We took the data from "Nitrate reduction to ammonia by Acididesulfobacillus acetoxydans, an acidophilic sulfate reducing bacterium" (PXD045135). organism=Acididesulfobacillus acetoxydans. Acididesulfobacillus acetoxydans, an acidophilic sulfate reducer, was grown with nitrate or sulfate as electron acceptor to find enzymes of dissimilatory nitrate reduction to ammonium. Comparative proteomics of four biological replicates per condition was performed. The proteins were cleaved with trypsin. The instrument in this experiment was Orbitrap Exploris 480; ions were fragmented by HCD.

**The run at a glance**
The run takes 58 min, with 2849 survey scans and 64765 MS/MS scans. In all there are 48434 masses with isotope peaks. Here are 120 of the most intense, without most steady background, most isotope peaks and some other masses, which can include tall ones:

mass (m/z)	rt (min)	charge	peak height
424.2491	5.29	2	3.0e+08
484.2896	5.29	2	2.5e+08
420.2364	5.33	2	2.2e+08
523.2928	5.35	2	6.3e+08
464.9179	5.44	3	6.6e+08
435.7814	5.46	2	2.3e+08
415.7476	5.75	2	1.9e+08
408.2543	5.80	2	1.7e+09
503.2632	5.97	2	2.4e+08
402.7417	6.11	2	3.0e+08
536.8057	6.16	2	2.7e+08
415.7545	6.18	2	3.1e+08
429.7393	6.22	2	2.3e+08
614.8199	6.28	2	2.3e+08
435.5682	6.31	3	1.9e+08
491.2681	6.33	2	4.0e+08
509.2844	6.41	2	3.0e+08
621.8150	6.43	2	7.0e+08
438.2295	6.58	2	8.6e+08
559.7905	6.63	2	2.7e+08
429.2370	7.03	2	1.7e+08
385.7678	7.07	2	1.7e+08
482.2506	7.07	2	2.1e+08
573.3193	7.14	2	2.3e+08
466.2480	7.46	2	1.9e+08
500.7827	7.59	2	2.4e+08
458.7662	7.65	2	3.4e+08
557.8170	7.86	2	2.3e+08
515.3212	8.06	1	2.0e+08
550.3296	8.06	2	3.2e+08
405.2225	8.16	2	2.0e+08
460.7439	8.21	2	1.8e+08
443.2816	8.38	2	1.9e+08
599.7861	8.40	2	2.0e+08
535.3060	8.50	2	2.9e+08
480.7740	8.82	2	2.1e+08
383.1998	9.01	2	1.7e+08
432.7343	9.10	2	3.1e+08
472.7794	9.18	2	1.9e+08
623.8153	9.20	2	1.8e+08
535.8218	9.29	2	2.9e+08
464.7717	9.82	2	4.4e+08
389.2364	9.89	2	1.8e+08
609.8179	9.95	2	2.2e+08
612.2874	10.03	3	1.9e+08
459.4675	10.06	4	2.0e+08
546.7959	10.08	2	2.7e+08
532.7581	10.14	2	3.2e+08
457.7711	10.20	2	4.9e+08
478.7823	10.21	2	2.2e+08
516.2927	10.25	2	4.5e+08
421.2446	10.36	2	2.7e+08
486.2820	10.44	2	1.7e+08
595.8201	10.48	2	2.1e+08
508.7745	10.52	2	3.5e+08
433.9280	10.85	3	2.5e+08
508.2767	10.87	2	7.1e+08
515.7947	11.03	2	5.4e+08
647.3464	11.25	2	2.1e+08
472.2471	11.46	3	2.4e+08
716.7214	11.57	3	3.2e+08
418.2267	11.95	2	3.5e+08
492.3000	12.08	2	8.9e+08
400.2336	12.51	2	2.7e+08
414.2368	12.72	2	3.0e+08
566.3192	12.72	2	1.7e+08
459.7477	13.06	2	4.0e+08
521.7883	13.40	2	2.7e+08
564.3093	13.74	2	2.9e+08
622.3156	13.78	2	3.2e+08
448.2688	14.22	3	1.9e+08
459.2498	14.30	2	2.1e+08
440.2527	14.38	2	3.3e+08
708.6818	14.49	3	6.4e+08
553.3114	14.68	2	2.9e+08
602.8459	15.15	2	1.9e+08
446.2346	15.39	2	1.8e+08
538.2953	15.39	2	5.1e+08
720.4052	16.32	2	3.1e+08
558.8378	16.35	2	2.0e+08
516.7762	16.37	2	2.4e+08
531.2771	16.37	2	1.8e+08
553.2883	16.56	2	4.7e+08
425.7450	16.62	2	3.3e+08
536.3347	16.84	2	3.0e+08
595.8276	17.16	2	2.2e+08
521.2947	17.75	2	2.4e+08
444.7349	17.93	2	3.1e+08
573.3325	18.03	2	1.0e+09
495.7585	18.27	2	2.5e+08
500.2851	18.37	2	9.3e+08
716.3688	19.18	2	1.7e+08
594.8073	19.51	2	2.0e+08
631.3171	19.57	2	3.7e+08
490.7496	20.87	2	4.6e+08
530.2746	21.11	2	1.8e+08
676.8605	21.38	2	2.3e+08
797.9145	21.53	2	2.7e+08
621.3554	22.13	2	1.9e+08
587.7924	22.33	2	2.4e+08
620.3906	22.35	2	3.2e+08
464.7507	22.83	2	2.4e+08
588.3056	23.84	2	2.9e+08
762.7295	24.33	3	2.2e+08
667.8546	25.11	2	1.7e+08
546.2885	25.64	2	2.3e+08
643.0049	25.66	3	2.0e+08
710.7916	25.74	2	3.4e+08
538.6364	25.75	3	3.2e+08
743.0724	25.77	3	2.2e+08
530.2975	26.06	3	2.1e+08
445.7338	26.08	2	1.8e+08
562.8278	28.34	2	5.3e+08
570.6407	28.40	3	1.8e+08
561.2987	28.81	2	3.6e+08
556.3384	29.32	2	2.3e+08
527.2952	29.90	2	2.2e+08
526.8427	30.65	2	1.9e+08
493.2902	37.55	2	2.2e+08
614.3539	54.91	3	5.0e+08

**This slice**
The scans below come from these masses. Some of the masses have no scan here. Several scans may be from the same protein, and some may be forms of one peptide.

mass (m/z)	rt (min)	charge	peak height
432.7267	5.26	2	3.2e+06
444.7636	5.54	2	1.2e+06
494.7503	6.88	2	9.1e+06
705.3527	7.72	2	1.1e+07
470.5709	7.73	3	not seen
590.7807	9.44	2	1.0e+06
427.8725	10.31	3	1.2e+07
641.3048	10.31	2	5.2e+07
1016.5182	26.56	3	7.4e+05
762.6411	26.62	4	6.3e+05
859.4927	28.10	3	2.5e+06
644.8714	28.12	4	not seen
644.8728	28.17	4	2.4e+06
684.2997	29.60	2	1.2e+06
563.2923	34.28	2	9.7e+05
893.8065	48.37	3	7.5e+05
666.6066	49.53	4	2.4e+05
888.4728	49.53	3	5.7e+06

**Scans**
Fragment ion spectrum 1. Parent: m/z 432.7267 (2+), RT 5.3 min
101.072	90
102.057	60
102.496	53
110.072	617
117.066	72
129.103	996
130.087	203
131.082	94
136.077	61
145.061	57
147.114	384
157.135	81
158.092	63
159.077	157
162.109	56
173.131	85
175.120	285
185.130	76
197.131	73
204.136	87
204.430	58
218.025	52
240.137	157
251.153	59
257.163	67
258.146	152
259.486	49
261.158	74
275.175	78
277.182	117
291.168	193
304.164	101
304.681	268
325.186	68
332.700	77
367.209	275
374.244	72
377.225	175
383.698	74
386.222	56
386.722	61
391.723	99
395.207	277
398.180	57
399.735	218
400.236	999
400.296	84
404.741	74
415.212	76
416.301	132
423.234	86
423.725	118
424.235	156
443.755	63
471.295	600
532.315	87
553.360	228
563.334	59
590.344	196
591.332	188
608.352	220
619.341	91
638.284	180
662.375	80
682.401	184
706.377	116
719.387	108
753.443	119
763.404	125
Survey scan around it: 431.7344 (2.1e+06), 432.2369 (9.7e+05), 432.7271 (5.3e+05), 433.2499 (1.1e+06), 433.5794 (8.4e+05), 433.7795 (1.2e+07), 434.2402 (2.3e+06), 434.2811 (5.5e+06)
Peak assignments: y1-18 129.10; y1 147.11; y1-17 130.09; b2 159.08; y5-17(2+) 258.15; y8 763.40; parent-18(2+) 423.73; y7 706.38; a2 131.08; y6 619.34; y5 532.32; y2 261.16; y3 374.24
Possible sequences:
1. TGSSTGINK (very high)
Protein: 4Fe-4S ferredoxin-type, iron-sulphur binding domain protein (DEACI_2849, A0A8S0XC87)

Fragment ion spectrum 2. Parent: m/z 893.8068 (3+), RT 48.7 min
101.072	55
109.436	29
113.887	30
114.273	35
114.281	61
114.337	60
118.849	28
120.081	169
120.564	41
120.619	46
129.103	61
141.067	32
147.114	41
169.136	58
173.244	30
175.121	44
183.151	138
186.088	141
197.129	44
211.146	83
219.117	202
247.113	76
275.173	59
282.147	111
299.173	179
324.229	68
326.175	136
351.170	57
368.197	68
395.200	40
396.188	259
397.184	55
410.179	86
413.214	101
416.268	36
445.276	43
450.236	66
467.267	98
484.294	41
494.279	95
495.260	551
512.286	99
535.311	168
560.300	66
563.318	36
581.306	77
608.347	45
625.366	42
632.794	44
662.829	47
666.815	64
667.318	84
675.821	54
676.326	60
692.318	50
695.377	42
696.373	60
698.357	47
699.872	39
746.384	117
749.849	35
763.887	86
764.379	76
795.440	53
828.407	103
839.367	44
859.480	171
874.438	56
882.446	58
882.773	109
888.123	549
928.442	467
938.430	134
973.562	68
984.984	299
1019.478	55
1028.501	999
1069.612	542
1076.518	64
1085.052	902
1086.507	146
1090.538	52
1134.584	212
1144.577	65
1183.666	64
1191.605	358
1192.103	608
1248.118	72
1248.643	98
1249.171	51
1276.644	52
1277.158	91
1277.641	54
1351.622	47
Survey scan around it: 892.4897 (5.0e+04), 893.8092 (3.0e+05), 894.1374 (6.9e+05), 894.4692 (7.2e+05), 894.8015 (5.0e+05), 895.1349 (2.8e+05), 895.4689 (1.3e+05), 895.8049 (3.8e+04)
Peak assignments: parent-17(3+) 888.12; y9 1069.61; a2 219.12; y7 859.48; imm(F) 120.08; y9(2+) 535.31; internal PVE 326.18; b8 938.43; y6 746.38; b3 410.18; b12-17(2+) 667.32; b2 247.11; internal LPI 324.23; y5 560.30; b20-18(2+) 1144.58; b12-18(2+) 666.82; y1-18 129.10; b12(2+) isotope 676.33; internal PILWDA 696.37; y2 275.17; b8-64 874.44; imm(Q) 101.07; b12(2+) 675.82; b7 839.37; y4 445.28; y1 147.11
Possible sequences:
1. M[Oxidation]VYGEDKVPVESFLPILWDAVQK (very high)
Protein: 4Fe-4S ferredoxin-type, iron-sulphur binding domain protein (DEACI_2849, A0A8S0XC87)
Probable second peptide in the scan: QGLNVISIAEEMAYPYAREEGLAR, charge 3, m/z 894.14; its peaks: y1 175.12; b2 186.09; b3 299.17; b4 413.21; y4 416.27; b5 512.29

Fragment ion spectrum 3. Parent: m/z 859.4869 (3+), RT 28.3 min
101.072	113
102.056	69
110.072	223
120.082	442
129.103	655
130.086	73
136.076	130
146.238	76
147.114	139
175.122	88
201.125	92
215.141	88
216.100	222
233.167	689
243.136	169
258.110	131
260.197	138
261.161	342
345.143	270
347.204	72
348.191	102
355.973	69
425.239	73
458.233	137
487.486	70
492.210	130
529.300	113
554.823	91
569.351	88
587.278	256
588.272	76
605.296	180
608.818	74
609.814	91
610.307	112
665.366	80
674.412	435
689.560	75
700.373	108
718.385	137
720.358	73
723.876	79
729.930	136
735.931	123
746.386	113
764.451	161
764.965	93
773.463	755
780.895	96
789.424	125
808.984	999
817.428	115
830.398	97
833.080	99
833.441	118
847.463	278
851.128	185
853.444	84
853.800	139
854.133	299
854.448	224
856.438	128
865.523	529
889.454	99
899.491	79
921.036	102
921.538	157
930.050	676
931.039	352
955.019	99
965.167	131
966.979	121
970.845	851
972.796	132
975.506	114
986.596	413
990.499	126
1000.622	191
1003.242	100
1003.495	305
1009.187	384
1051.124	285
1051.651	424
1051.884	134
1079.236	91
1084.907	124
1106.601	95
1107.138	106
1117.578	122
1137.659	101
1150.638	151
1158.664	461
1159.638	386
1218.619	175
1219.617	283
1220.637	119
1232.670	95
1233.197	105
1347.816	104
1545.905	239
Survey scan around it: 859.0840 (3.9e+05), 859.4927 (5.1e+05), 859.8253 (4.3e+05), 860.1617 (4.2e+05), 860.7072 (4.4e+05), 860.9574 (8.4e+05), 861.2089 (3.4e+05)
Peak assignments: y15(2+) 808.98; y14(2+) 773.46; a2 233.17; y17(2+) 930.05; y1-18 129.10; y16(2+) 865.52; y21(2+) 1158.66; imm(F) 120.08; y12(2+) 674.41; y18(2+) 986.60; b2 261.16; parent-17(3+) isotope 854.13; y19(2+) 1051.12; internal SQE 345.14; b5-18 587.28; y14 1545.91; imm(H) 110.07; internal SQ 216.10; y9 1000.62; b5 605.30; internal EL 243.14; y14-18(2+) 764.45; y17-17(2+) 921.54; b21-17(2+) 1150.64; parent-17(3+) 853.80; y1 147.11; y2 260.20; b6 718.39; b4-18 458.23; internal QE 258.11; internal FSQE 492.21; imm(Q) 101.07; b6-18 700.37; y12 1347.82; b3 348.19; y17-18(2+) 921.04; y10 1137.66; b7-17 830.40; y20-17(2+) 1106.60; y14-17(2+) 764.97; internal TV 201.13; internal EL-28 215.14; y10(2+) 569.35; b5-17 588.27; y1-17 130.09; imm(E) 102.06
Possible sequences:
1. IFSQELEIAPTPLHNKGTVLQLK (very high)
Protein: 4Fe-4S ferredoxin-type, iron-sulphur binding domain protein (DEACI_2849, A0A8S0XC87)

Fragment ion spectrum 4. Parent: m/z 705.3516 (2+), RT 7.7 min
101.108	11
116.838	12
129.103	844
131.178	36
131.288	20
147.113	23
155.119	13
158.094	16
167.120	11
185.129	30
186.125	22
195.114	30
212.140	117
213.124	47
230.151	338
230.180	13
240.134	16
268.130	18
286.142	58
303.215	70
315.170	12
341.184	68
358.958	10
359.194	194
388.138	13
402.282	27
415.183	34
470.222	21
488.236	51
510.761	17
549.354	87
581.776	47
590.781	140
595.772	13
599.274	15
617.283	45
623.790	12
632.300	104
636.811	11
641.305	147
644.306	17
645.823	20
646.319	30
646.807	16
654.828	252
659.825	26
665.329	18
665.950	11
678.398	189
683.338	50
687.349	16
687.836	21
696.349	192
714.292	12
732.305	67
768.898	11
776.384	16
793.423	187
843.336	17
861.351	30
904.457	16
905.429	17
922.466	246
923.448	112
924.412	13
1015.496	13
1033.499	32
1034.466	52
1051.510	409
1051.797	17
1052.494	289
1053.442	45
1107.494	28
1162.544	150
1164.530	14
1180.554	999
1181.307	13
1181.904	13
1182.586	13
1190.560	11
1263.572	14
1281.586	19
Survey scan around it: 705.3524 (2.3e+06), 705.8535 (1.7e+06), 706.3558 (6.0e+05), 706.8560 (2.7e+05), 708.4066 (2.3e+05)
Peak assignments: y9 1180.55; y1-18 129.10; y8 1051.51; b2 230.15; y10(2+) 654.83; y7 922.47; b3 359.19; parent-18(2+) 696.35; y5 678.40; y6 793.42; y9-18 1162.54; y9(2+) 590.78; b2-18 212.14; b10(2+) 632.30; y4 549.35; y2 303.22; b3-18 341.18; b6 732.31; b4 488.24; y9-18(2+) 581.78; b2-17 213.12; b5 617.28; y8-18 1033.50; y10-17(2+) 646.32; b7 861.35; b9 1107.49; y3 402.28; y1 147.11; b4-18 470.22; y10-18(2+) 645.82; b7-18 843.34; y7-18 904.46; b5-18 599.27; internal EEE 388.14; b6-18 714.29; b10-17(2+) 623.79; imm(K) 101.11
Possible sequences:
1. TKEEEDEFVRK (very high)
Protein: 4Fe-4S ferredoxin-type, iron-sulphur binding domain protein (DEACI_2849, A0A8S0XC87)

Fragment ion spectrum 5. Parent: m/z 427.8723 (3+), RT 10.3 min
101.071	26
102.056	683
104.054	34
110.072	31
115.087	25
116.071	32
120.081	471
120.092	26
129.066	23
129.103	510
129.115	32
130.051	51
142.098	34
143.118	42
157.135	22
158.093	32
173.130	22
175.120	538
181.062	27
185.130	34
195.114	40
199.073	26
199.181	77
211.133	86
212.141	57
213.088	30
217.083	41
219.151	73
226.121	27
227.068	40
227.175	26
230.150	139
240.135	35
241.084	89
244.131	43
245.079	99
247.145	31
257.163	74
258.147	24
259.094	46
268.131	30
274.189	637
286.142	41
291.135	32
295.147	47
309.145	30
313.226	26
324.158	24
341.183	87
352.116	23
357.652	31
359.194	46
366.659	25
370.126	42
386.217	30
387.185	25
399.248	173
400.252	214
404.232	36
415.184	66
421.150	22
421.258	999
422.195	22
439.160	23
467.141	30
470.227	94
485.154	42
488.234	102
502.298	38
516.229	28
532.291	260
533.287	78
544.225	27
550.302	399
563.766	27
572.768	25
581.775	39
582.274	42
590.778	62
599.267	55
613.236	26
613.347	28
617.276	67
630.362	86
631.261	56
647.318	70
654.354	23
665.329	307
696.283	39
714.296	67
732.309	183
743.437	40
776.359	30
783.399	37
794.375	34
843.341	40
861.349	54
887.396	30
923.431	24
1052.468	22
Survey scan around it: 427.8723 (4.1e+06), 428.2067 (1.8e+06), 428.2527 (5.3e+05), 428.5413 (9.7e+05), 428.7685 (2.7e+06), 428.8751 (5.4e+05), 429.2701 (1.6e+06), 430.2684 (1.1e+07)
Against scan 4, this peptide measures about 128.09 Da lighter. The peaks in common include that scan's b2, b3, b4, b5, b6 and b7. Shifted by that mass: scan 4's y2 to 175.12 (y1 here), y3 to 274.19 (y2 here), y4 to 421.26 (y3 here), y5 to 550.30 (y4 here), y6 to 665.33 (y5 here).
Peak assignments: y3 421.26; imm(E) 102.06; y2 274.19; y1 175.12; imm(F) 120.08; y4 550.30; y5 665.33; y4-18 532.29; b6 732.31; b2 230.15; b4 488.23; internal ED 245.08; b4-18 470.23; internal EE-18 241.08; b3-18 341.18; y3(2+) 211.13; y2-17 257.16; internal FV-28 219.15; y5-18 647.32; b5 617.28; b6-18 714.30; y9(2+) 590.78; b2-18 212.14; b5-18 599.27; b7 861.35; b3 359.19; internal EE 259.09; y9-17(2+) 582.27; internal ED-28 217.08; internal ED-18 227.07; b7-18 843.34; y9-18(2+) 581.78; y3-17 404.23; internal KE-18 240.14; y6 794.38; y1-17 158.09; imm(R) 129.12; internal FV 247.15; b6-18(2+) 357.65; y6-18 776.36; b5(2+) 309.15; b6(2+) 366.66; internal KE 258.15; y8 1052.47; parent-17(3+) 422.20
Possible sequences:
1. TKEEEDEFVR (very high)
Protein: 4Fe-4S ferredoxin-type, iron-sulphur binding domain protein (DEACI_2849, A0A8S0XC87)

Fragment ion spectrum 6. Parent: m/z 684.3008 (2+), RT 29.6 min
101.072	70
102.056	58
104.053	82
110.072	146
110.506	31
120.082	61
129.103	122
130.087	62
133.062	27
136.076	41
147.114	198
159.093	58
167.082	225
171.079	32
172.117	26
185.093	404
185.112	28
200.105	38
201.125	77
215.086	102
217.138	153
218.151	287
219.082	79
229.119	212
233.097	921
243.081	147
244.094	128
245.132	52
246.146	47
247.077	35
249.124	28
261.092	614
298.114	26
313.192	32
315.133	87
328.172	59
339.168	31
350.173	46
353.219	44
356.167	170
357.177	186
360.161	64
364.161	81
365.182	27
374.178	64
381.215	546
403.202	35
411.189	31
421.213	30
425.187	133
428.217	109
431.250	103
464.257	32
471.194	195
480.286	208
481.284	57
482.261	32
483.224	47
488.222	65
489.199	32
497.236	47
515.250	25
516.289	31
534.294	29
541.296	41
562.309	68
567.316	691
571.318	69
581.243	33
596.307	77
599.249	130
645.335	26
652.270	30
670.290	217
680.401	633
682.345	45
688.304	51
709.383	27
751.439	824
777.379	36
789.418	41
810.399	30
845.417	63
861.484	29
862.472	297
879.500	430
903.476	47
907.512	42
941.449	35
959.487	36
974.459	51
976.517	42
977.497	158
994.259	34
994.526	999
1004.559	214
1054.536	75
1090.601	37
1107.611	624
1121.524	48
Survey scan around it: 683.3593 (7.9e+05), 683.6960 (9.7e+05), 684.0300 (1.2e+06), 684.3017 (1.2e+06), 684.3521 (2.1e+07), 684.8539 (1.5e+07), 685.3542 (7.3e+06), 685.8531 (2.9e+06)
Peak assignments: y2 218.15; y1 147.11; y1-18 129.10; imm(M) 104.05; a2 219.08; y2-17 201.13; y7 845.42; y1-17 130.09; imm(F) 120.08; imm(E) 102.06; y8 974.46; y9 1121.52; y6 682.35; imm(Y) 136.08; b2 247.08
Possible sequences:
1. DMFEYYEATAK (high)
Protein: 4Fe-4S ferredoxin-type, iron-sulphur binding domain protein (DEACI_2849, A0A8S0XC87)
Probable second peptide in the scan: EMLDQALSVYAK, charge 2, m/z 684.35; its peaks: b2 261.09; b3 374.18; y3 381.22; y4 480.29; y5 567.32; y6 680.40; b6 688.30; y7 751.44; y8 879.50; y9 994.53; y10 1107.61

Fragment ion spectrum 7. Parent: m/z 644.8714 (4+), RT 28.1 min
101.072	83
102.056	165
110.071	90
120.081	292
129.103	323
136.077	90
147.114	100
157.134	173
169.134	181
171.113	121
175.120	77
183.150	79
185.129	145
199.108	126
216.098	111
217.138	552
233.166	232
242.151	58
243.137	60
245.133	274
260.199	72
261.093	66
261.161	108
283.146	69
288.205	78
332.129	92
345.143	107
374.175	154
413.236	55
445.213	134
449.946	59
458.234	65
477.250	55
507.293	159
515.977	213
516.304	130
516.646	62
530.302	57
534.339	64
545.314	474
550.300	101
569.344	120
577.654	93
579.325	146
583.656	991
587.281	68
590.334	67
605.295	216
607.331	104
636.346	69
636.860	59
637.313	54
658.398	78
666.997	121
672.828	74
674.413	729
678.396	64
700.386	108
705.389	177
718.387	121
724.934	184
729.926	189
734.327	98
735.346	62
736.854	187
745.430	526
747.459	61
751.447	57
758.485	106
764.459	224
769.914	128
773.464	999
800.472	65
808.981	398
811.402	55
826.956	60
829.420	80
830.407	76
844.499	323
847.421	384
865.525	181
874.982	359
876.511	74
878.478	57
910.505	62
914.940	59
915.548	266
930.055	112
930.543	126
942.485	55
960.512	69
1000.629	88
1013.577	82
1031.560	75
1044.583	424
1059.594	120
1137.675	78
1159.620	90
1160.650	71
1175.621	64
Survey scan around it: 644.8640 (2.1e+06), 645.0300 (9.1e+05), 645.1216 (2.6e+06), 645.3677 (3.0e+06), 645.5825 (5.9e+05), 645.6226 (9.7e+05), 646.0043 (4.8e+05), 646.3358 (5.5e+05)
Same neutral mass as scan 3, at another charge and at about the same time. Recurring here: that scan's y9, y10, y10(2+), y12(2+), y14(2+), y15(2+), y16(2+) and y17(2+).
Peak assignments: y14(2+) 773.46; y12(2+) 674.41; y15(2+) 808.98; b7 847.42; y1-18 129.10; imm(F) 120.08; a2 233.17; y14-18(2+) 764.46; b5 605.30; y14(3+) 515.98; y13(2+) 724.93; y16(2+) 865.53; imm(E) 102.06; b6 718.39; y10(2+) 569.34; y17(2+) 930.06; b2 261.16; internal SQE 345.14; y7 758.49; y1 147.11; imm(H) 110.07; y9 1000.63; imm(Q) 101.07; b7-18 829.42; y10 1137.68; b7-17 830.41; b9 1031.56; y2 260.20; b8 960.51; b5-18 587.28; b4-18 458.23; y15-17(2+) 800.47; y12(3+) 449.95; b8-18 942.49
Possible sequences:
1. IFSQELEIAPTPLHNKGTVLQLK (very high)
Protein: 4Fe-4S ferredoxin-type, iron-sulphur binding domain protein (DEACI_2849, A0A8S0XC87)
Probable second peptide in the scan: IMEAVSIPVMAK, charge 2, m/z 644.86; its peaks: b2 245.13; b3 374.18; b4 445.21; y5 545.31; y6 658.40; y7 745.43; y8 844.50; y10 1044.58; y11 1175.62

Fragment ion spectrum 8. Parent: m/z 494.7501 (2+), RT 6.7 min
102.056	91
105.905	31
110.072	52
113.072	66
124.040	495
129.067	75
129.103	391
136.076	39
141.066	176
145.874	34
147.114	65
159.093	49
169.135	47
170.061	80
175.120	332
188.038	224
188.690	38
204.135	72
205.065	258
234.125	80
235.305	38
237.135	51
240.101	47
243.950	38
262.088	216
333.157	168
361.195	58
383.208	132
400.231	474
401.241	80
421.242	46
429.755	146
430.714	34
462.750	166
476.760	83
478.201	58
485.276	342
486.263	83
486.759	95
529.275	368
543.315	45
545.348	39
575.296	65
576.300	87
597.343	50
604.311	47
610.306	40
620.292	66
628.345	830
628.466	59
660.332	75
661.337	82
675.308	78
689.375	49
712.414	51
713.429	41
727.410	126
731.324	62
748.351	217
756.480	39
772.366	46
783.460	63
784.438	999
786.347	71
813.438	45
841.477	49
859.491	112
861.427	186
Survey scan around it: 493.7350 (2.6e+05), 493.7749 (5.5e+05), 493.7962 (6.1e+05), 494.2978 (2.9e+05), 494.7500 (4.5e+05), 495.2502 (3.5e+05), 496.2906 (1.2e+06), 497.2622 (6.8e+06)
Peak assignments: y7 784.44; y5 628.35; y3 400.23; y4 529.28; y1 175.12; b2 205.07; b3 262.09; b2-64 141.07; parent-64(2+) 462.75; y3-17 383.21; y6 727.41; imm(E) 102.06
Possible sequences:
1. GM[Oxidation]GVVEPQR (very high)
Protein: 4Fe-4S ferredoxin-type, iron-sulphur binding domain protein (DEACI_2849, A0A8S0XC87)

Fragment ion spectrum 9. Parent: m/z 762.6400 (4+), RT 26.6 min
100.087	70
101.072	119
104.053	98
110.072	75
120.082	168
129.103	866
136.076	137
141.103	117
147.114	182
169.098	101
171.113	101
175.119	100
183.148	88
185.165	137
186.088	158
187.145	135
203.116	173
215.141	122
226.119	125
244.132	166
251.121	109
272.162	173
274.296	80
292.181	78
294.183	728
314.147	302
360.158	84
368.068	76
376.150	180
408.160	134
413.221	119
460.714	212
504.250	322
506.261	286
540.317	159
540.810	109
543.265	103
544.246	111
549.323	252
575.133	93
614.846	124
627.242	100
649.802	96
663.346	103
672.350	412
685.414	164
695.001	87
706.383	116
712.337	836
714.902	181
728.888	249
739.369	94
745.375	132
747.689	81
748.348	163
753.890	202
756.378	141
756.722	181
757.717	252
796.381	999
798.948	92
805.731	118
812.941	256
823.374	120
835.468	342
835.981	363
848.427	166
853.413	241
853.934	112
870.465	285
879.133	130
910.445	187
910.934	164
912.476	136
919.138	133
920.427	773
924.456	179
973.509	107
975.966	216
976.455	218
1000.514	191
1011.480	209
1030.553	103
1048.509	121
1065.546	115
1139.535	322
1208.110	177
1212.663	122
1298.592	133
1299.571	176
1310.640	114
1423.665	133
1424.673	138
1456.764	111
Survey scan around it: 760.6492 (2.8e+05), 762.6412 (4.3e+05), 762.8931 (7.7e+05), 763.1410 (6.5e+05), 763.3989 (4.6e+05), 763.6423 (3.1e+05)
Peak assignments: y14(2+) 796.38; y1-18 129.10; y12(2+) 712.34; y8 920.43; y2 294.18; b13(2+) 672.35; internal PYDK 504.25; b4 314.15; y4 506.26; b9 870.47; b16(2+) 812.94; b11(2+) 549.32; b14(2+) 728.89; y17(2+) 975.97; y8(2+) 460.71; b19(2+) 1000.51; y16(2+) 910.45; y1 147.11; internal PYD 376.15; imm(F) 120.08; internal DK 244.13; y6-18 748.35; b11-18(2+) 540.32; b3 186.09; y12 isotope 1424.67; imm(Y) 136.08; y12 1423.67; b12(2+) 614.85; y9 1048.51; y7 823.37; a2 101.07; b5 413.22; internal PA-28 141.10; b14 1456.76; internal PAPYD 544.25; b11-17(2+) 540.81; b13-18(2+) 663.35; internal PA 169.10; imm(M) 104.05; internal MDL 360.16
Possible sequences:
1. AGGQVTKLDKVMDLPAPYDKPGMEPDFK (very high)
Protein: 4Fe-4S ferredoxin-type, iron-sulphur binding domain protein (DEACI_2849, A0A8S0XC87)
Probable second peptide in the scan: TLGLGASADYASLER, charge 2, m/z 762.39; its peaks: y1 175.12; b2 215.14; b3 272.16; y7 853.41; y9 1011.48; y11 1139.54

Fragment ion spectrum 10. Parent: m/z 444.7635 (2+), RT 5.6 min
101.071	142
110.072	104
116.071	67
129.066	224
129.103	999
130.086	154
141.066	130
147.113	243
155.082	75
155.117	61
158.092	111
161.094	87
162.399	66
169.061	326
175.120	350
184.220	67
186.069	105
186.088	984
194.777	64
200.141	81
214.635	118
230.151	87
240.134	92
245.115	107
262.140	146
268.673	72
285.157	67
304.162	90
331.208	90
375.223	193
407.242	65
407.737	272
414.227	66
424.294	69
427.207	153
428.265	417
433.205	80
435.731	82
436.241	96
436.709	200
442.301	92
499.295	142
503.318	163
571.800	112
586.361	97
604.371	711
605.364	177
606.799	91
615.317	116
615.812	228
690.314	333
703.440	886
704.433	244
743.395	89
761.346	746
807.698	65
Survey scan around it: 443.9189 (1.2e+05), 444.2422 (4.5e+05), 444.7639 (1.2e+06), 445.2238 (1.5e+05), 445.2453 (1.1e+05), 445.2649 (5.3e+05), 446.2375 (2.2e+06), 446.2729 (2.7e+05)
Peak assignments: y1-18 129.10; b2 186.09; y6 703.44; y5 604.37; b2-17 169.06; y7-17(2+) 407.74; y1 147.11; y3 375.22; y4 503.32; y1-17 130.09; y2 262.14; imm(Q) 101.07; a2 158.09; y2-17 245.12; y5-18 586.36; parent-17(2+) 436.24; internal VTKL 442.30; internal TK 230.15; b3 285.16; y7-18(2+) 407.24
Possible sequences:
1. GQVTKLDK (very high)
Protein: 4Fe-4S ferredoxin-type, iron-sulphur binding domain protein (DEACI_2849, A0A8S0XC87)

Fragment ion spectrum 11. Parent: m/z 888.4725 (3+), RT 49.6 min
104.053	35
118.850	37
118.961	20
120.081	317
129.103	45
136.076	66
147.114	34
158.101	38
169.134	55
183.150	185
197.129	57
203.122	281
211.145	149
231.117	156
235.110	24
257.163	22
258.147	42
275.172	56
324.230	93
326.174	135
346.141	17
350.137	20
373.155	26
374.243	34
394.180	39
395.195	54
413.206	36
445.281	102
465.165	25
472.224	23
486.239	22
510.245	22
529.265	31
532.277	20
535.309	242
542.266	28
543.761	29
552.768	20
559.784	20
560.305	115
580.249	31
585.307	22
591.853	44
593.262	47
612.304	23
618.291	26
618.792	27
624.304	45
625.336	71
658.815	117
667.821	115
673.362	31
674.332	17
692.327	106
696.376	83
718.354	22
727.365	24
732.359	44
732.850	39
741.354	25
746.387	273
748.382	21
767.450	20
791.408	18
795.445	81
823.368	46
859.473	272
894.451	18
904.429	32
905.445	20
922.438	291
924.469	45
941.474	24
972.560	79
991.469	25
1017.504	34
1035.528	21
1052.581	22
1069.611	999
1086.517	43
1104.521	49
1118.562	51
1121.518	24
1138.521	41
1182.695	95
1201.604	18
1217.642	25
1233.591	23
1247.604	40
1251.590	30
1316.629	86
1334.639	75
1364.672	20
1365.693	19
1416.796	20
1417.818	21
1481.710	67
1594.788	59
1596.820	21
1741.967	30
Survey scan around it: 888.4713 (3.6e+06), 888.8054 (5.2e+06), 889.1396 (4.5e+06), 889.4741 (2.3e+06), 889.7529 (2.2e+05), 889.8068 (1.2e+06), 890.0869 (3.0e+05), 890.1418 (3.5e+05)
Against scan 2, this peptide measures about 16.00 Da lighter. Recurring here: scan 2's y1, y2, y4, y5, y6, y7, y9 and y9(2+). Shifted by that mass, divided by the ion's charge: scan 2's b2 to 231.12, b3 to 394.18, b7 to 823.37, b8 to 922.44, b12(2+) to 667.82.
Peak assignments: y9 1069.61; imm(F) 120.08; b8 922.44; a2 203.12; y6 746.39; y7 859.47; y9(2+) 535.31; internal LP-28 183.15; b2 231.12; internal LP 211.15; internal PVE 326.17; b12-18(2+) 658.82; y5 560.31; b12(2+) 667.82; y4 445.28; y10 1182.70; internal LPI 324.23; b12-18 1316.63; internal PILWDA 696.38; y8 972.56; b12 1334.64; internal PILWD 625.34; b13 1481.71; imm(Y) 136.08; b14 1594.79; internal VP 197.13; y2 275.17; internal VP-28 169.13; b10 1118.56; b7 823.37; y1-18 129.10; b11(2+) 624.30; y10(2+) 591.85; b13-18(2+) 732.36; y2-17 258.15; b11 1247.60; b13-17(2+) 732.85; b3 394.18; internal PVES 413.21; imm(M) 104.05; y1 147.11; y3 374.24; b8-18 904.43; internal PVESFL 673.36; b5 580.25; y15 1741.97; internal WDA 373.16; internal YGED 465.17; b13(2+) 741.35; internal SF 235.11; internal WDAV 472.22; y9-17 1052.58; y2-18 257.16; b9(2+) 510.25; internal LWDA 486.24; b10(2+) 559.78; y12 1416.80; internal YGE 350.14; b16-17(2+) 894.45
Possible sequences:
1. MVYGEDKVPVESFLPILWDAVQK (very high)
Protein: 4Fe-4S ferredoxin-type, iron-sulphur binding domain protein (DEACI_2849, A0A8S0XC87)

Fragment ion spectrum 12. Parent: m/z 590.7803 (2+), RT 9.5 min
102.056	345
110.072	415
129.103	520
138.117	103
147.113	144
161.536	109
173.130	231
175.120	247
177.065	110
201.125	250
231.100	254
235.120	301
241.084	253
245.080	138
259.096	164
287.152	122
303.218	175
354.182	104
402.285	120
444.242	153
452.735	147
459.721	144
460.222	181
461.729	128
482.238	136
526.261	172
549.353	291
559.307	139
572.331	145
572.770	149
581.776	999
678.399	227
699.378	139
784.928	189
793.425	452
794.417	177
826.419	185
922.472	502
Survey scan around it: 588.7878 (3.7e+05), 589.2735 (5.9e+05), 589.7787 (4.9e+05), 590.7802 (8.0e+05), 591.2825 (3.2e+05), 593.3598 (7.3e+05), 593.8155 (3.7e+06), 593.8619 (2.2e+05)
Compared with scan 4, the neutral mass is about 229.14 Da lighter. Shared peaks include that scan's y1, y2, y3, y4, y5, y6 and y7. Shifted by that mass: scan 4's b4 to 259.10 (b2 here).
Peak assignments: parent-18(2+) 581.78; y1-18 129.10; y7 922.47; y6 793.43; a1 102.06; y4 549.35; a2 231.10; b2-18 241.08; y5 678.40; y2 303.22; y8(2+) 526.26; b2 259.10; y7-18(2+) 452.74; y1 147.11; internal ED 245.08; y7(2+) 461.73; y3 402.29
Possible sequences:
1. EEEDEFVRK (very high)
Protein: 4Fe-4S ferredoxin-type, iron-sulphur binding domain protein (DEACI_2849, A0A8S0XC87)

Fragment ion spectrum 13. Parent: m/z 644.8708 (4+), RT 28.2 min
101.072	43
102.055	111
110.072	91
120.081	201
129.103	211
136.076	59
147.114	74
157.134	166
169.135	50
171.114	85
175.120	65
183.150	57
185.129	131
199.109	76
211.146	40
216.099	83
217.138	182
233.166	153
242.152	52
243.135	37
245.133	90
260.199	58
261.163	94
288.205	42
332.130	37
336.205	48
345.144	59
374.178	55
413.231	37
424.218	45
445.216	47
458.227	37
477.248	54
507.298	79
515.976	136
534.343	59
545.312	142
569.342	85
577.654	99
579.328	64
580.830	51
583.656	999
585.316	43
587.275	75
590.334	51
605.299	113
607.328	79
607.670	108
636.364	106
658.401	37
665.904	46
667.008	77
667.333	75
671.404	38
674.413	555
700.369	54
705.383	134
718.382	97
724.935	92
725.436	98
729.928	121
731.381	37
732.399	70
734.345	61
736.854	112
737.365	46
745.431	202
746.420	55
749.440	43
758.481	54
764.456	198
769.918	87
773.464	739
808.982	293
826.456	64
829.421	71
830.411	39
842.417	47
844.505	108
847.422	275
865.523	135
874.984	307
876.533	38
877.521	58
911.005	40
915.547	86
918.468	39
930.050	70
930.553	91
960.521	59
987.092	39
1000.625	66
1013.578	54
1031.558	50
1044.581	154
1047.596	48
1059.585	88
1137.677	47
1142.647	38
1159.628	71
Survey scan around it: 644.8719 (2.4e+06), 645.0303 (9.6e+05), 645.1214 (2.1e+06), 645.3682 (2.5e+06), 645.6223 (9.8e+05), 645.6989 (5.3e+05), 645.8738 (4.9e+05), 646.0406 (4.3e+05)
Same precursor as scan 7 and at about the same time. The peaks in common include that scan's y10(2+), y12(2+), y13(2+), y14(2+), y14(3+), y15(2+), y16(2+) and y17(2+).
Peak assignments: y14(2+) 773.46; y12(2+) 674.41; y15(2+) 808.98; b7 847.42; y1-18 129.10; imm(F) 120.08; y14-18(2+) 764.46; a2 233.17; y14(3+) 515.98; y16(2+) 865.52; b5 605.30; imm(E) 102.06; y13(2+) isotope 725.44; b6 718.38; b2 261.16; y13(2+) 724.94; y17(2+) isotope 930.55; imm(H) 110.07; y10(2+) 569.34; y1 147.11; b7-18 829.42; y17(2+) 930.05; y9 1000.63; internal SQE 345.14; b8 960.52; y2 260.20; b6-18 700.37; y7 758.48; b9 1031.56; y10 1137.68; y12-17(2+) 665.90; imm(Q) 101.07; internal SQEL 458.23
Possible sequences:
1. IFSQELEIAPTPLHNKGTVLQLK (very high)
Protein: 4Fe-4S ferredoxin-type, iron-sulphur binding domain protein (DEACI_2849, A0A8S0XC87)
Probable second peptide in the scan: IMEAVSIPVMAK, charge 2, m/z 644.86; its peaks: b2 245.13; b3 374.18; b4 445.22; y5 545.31; y6 658.40; y7 745.43; y8 844.51; y10 1044.58

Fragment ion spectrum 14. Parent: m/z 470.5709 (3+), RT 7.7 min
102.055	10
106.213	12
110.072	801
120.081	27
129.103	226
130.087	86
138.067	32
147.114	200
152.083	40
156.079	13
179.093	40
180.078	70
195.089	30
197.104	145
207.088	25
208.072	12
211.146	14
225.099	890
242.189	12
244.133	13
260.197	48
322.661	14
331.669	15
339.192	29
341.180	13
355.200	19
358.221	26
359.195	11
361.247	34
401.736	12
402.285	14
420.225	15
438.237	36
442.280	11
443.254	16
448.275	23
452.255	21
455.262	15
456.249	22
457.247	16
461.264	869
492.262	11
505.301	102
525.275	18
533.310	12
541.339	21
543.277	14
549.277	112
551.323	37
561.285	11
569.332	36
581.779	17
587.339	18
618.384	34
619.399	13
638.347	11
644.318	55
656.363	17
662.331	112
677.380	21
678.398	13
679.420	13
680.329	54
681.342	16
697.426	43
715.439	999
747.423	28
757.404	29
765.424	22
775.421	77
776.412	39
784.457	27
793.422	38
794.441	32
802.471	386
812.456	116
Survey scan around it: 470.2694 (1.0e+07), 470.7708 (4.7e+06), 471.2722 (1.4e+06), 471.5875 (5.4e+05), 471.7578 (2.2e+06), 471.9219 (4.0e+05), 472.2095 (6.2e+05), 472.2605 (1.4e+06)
Same neutral mass as scan 4, in a different charge state and at about the same time. Shared peaks include scan 4's b3, y1, y3, y5 and y6.
Peak assignments: y1-18 129.10; y1 147.11; y1-17 130.09; y6-18 775.42; y6 793.42; imm(F) 120.08; y9-18(2+) 581.78; y3 402.29; y5 678.40; b3-18 341.18; b3 359.20; imm(E) 102.06
Possible sequences:
1. TKEEEDEFVRK (high)
Protein: 4Fe-4S ferredoxin-type, iron-sulphur binding domain protein (DEACI_2849, A0A8S0XC87)
Probable second peptide in the scan: HSPIGSTLK, charge 2, m/z 470.27; its peaks: b2 225.10; y2 260.20; y3 361.25; b5 492.26; y5 505.30; y6 618.38; y7 715.44; y8 802.47

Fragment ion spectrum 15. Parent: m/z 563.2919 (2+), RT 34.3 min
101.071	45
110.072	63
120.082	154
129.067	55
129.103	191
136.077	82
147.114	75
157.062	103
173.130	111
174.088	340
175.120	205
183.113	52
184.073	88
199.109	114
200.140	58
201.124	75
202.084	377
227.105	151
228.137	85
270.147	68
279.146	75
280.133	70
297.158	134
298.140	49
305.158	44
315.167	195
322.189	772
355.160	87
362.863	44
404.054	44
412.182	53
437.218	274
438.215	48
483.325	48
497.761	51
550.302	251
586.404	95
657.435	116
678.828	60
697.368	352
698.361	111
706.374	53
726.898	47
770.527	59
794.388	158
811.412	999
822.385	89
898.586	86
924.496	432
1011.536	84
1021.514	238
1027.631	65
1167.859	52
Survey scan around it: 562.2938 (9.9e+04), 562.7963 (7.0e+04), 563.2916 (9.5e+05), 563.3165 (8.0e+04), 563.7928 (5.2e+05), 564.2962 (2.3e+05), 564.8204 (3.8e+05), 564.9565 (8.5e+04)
Peak assignments: y6 811.41; y2 322.19; y7 924.50; b2 202.08; y5 697.37; a2 174.09; y3 437.22; y4 550.30; y1 175.12; b3 315.17; y6-17 794.39; imm(F) 120.08; b3-18 297.16; internal SL-28 173.13; b2-18 184.07; internal LN 228.14; y8 1011.54; internal SL 201.12; internal LN-28 200.14; b4-17 412.18; internal SL-18 183.11; y8-17(2+) 497.76; b3-17 298.14; y2-17 305.16
Possible sequences:
1. NSLNFLDFR (very high)
Protein: 4Fe-4S ferredoxin-type, iron-sulphur binding domain protein (DEACI_2849, A0A8S0XC87)

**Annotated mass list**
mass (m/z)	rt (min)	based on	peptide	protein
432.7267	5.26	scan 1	TGSSTGINK	4Fe-4S ferredoxin-type, iron-sulphur binding domain protein (A0A8S0XC87)
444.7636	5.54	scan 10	GQVTKLDK	4Fe-4S ferredoxin-type, iron-sulphur binding domain protein (A0A8S0XC87)
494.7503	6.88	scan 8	GM[Oxidation]GVVEPQR	4Fe-4S ferredoxin-type, iron-sulphur binding domain protein (A0A8S0XC87)
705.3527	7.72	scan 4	TKEEEDEFVRK	4Fe-4S ferredoxin-type, iron-sulphur binding domain protein (A0A8S0XC87)
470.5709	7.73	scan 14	TKEEEDEFVRK	4Fe-4S ferredoxin-type, iron-sulphur binding domain protein (A0A8S0XC87)
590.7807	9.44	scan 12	EEEDEFVRK	4Fe-4S ferredoxin-type, iron-sulphur binding domain protein (A0A8S0XC87)
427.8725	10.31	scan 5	TKEEEDEFVR	4Fe-4S ferredoxin-type, iron-sulphur binding domain protein (A0A8S0XC87)
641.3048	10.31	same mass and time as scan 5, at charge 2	TKEEEDEFVR	4Fe-4S ferredoxin-type, iron-sulphur binding domain protein (A0A8S0XC87)
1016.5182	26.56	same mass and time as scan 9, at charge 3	AGGQVTKLDKVMDLPAPYDKPGMEPDFK	4Fe-4S ferredoxin-type, iron-sulphur binding domain protein (A0A8S0XC87)
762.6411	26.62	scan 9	AGGQVTKLDKVMDLPAPYDKPGMEPDFK	4Fe-4S ferredoxin-type, iron-sulphur binding domain protein (A0A8S0XC87)
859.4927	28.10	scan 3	IFSQELEIAPTPLHNKGTVLQLK	4Fe-4S ferredoxin-type, iron-sulphur binding domain protein (A0A8S0XC87)
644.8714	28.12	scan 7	IFSQELEIAPTPLHNKGTVLQLK	4Fe-4S ferredoxin-type, iron-sulphur binding domain protein (A0A8S0XC87)
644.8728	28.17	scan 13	IFSQELEIAPTPLHNKGTVLQLK	4Fe-4S ferredoxin-type, iron-sulphur binding domain protein (A0A8S0XC87)
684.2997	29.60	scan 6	DMFEYYEATAK	4Fe-4S ferredoxin-type, iron-sulphur binding domain protein (A0A8S0XC87)
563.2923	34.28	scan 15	NSLNFLDFR	4Fe-4S ferredoxin-type, iron-sulphur binding domain protein (A0A8S0XC87)
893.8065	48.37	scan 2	M[Oxidation]VYGEDKVPVESFLPILWDAVQK	4Fe-4S ferredoxin-type, iron-sulphur binding domain protein (A0A8S0XC87)
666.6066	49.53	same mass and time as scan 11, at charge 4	MVYGEDKVPVESFLPILWDAVQK	4Fe-4S ferredoxin-type, iron-sulphur binding domain protein (A0A8S0XC87)
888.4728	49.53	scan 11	MVYGEDKVPVESFLPILWDAVQK	4Fe-4S ferredoxin-type, iron-sulphur binding domain protein (A0A8S0XC87)

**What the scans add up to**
- Scans 1, 2, 3, 4, 5, 6, 7, 8, 9, 10, 11, 12, 13, 14 and 15: 11 peptides of 4Fe-4S ferredoxin-type, iron-sulphur binding domain protein (DEACI_2849, A0A8S0XC87). These scans cover residues 15-42, 70-80, 204-235, 359-381, 406-414, 447-455 and 497-507 of its 535 residues.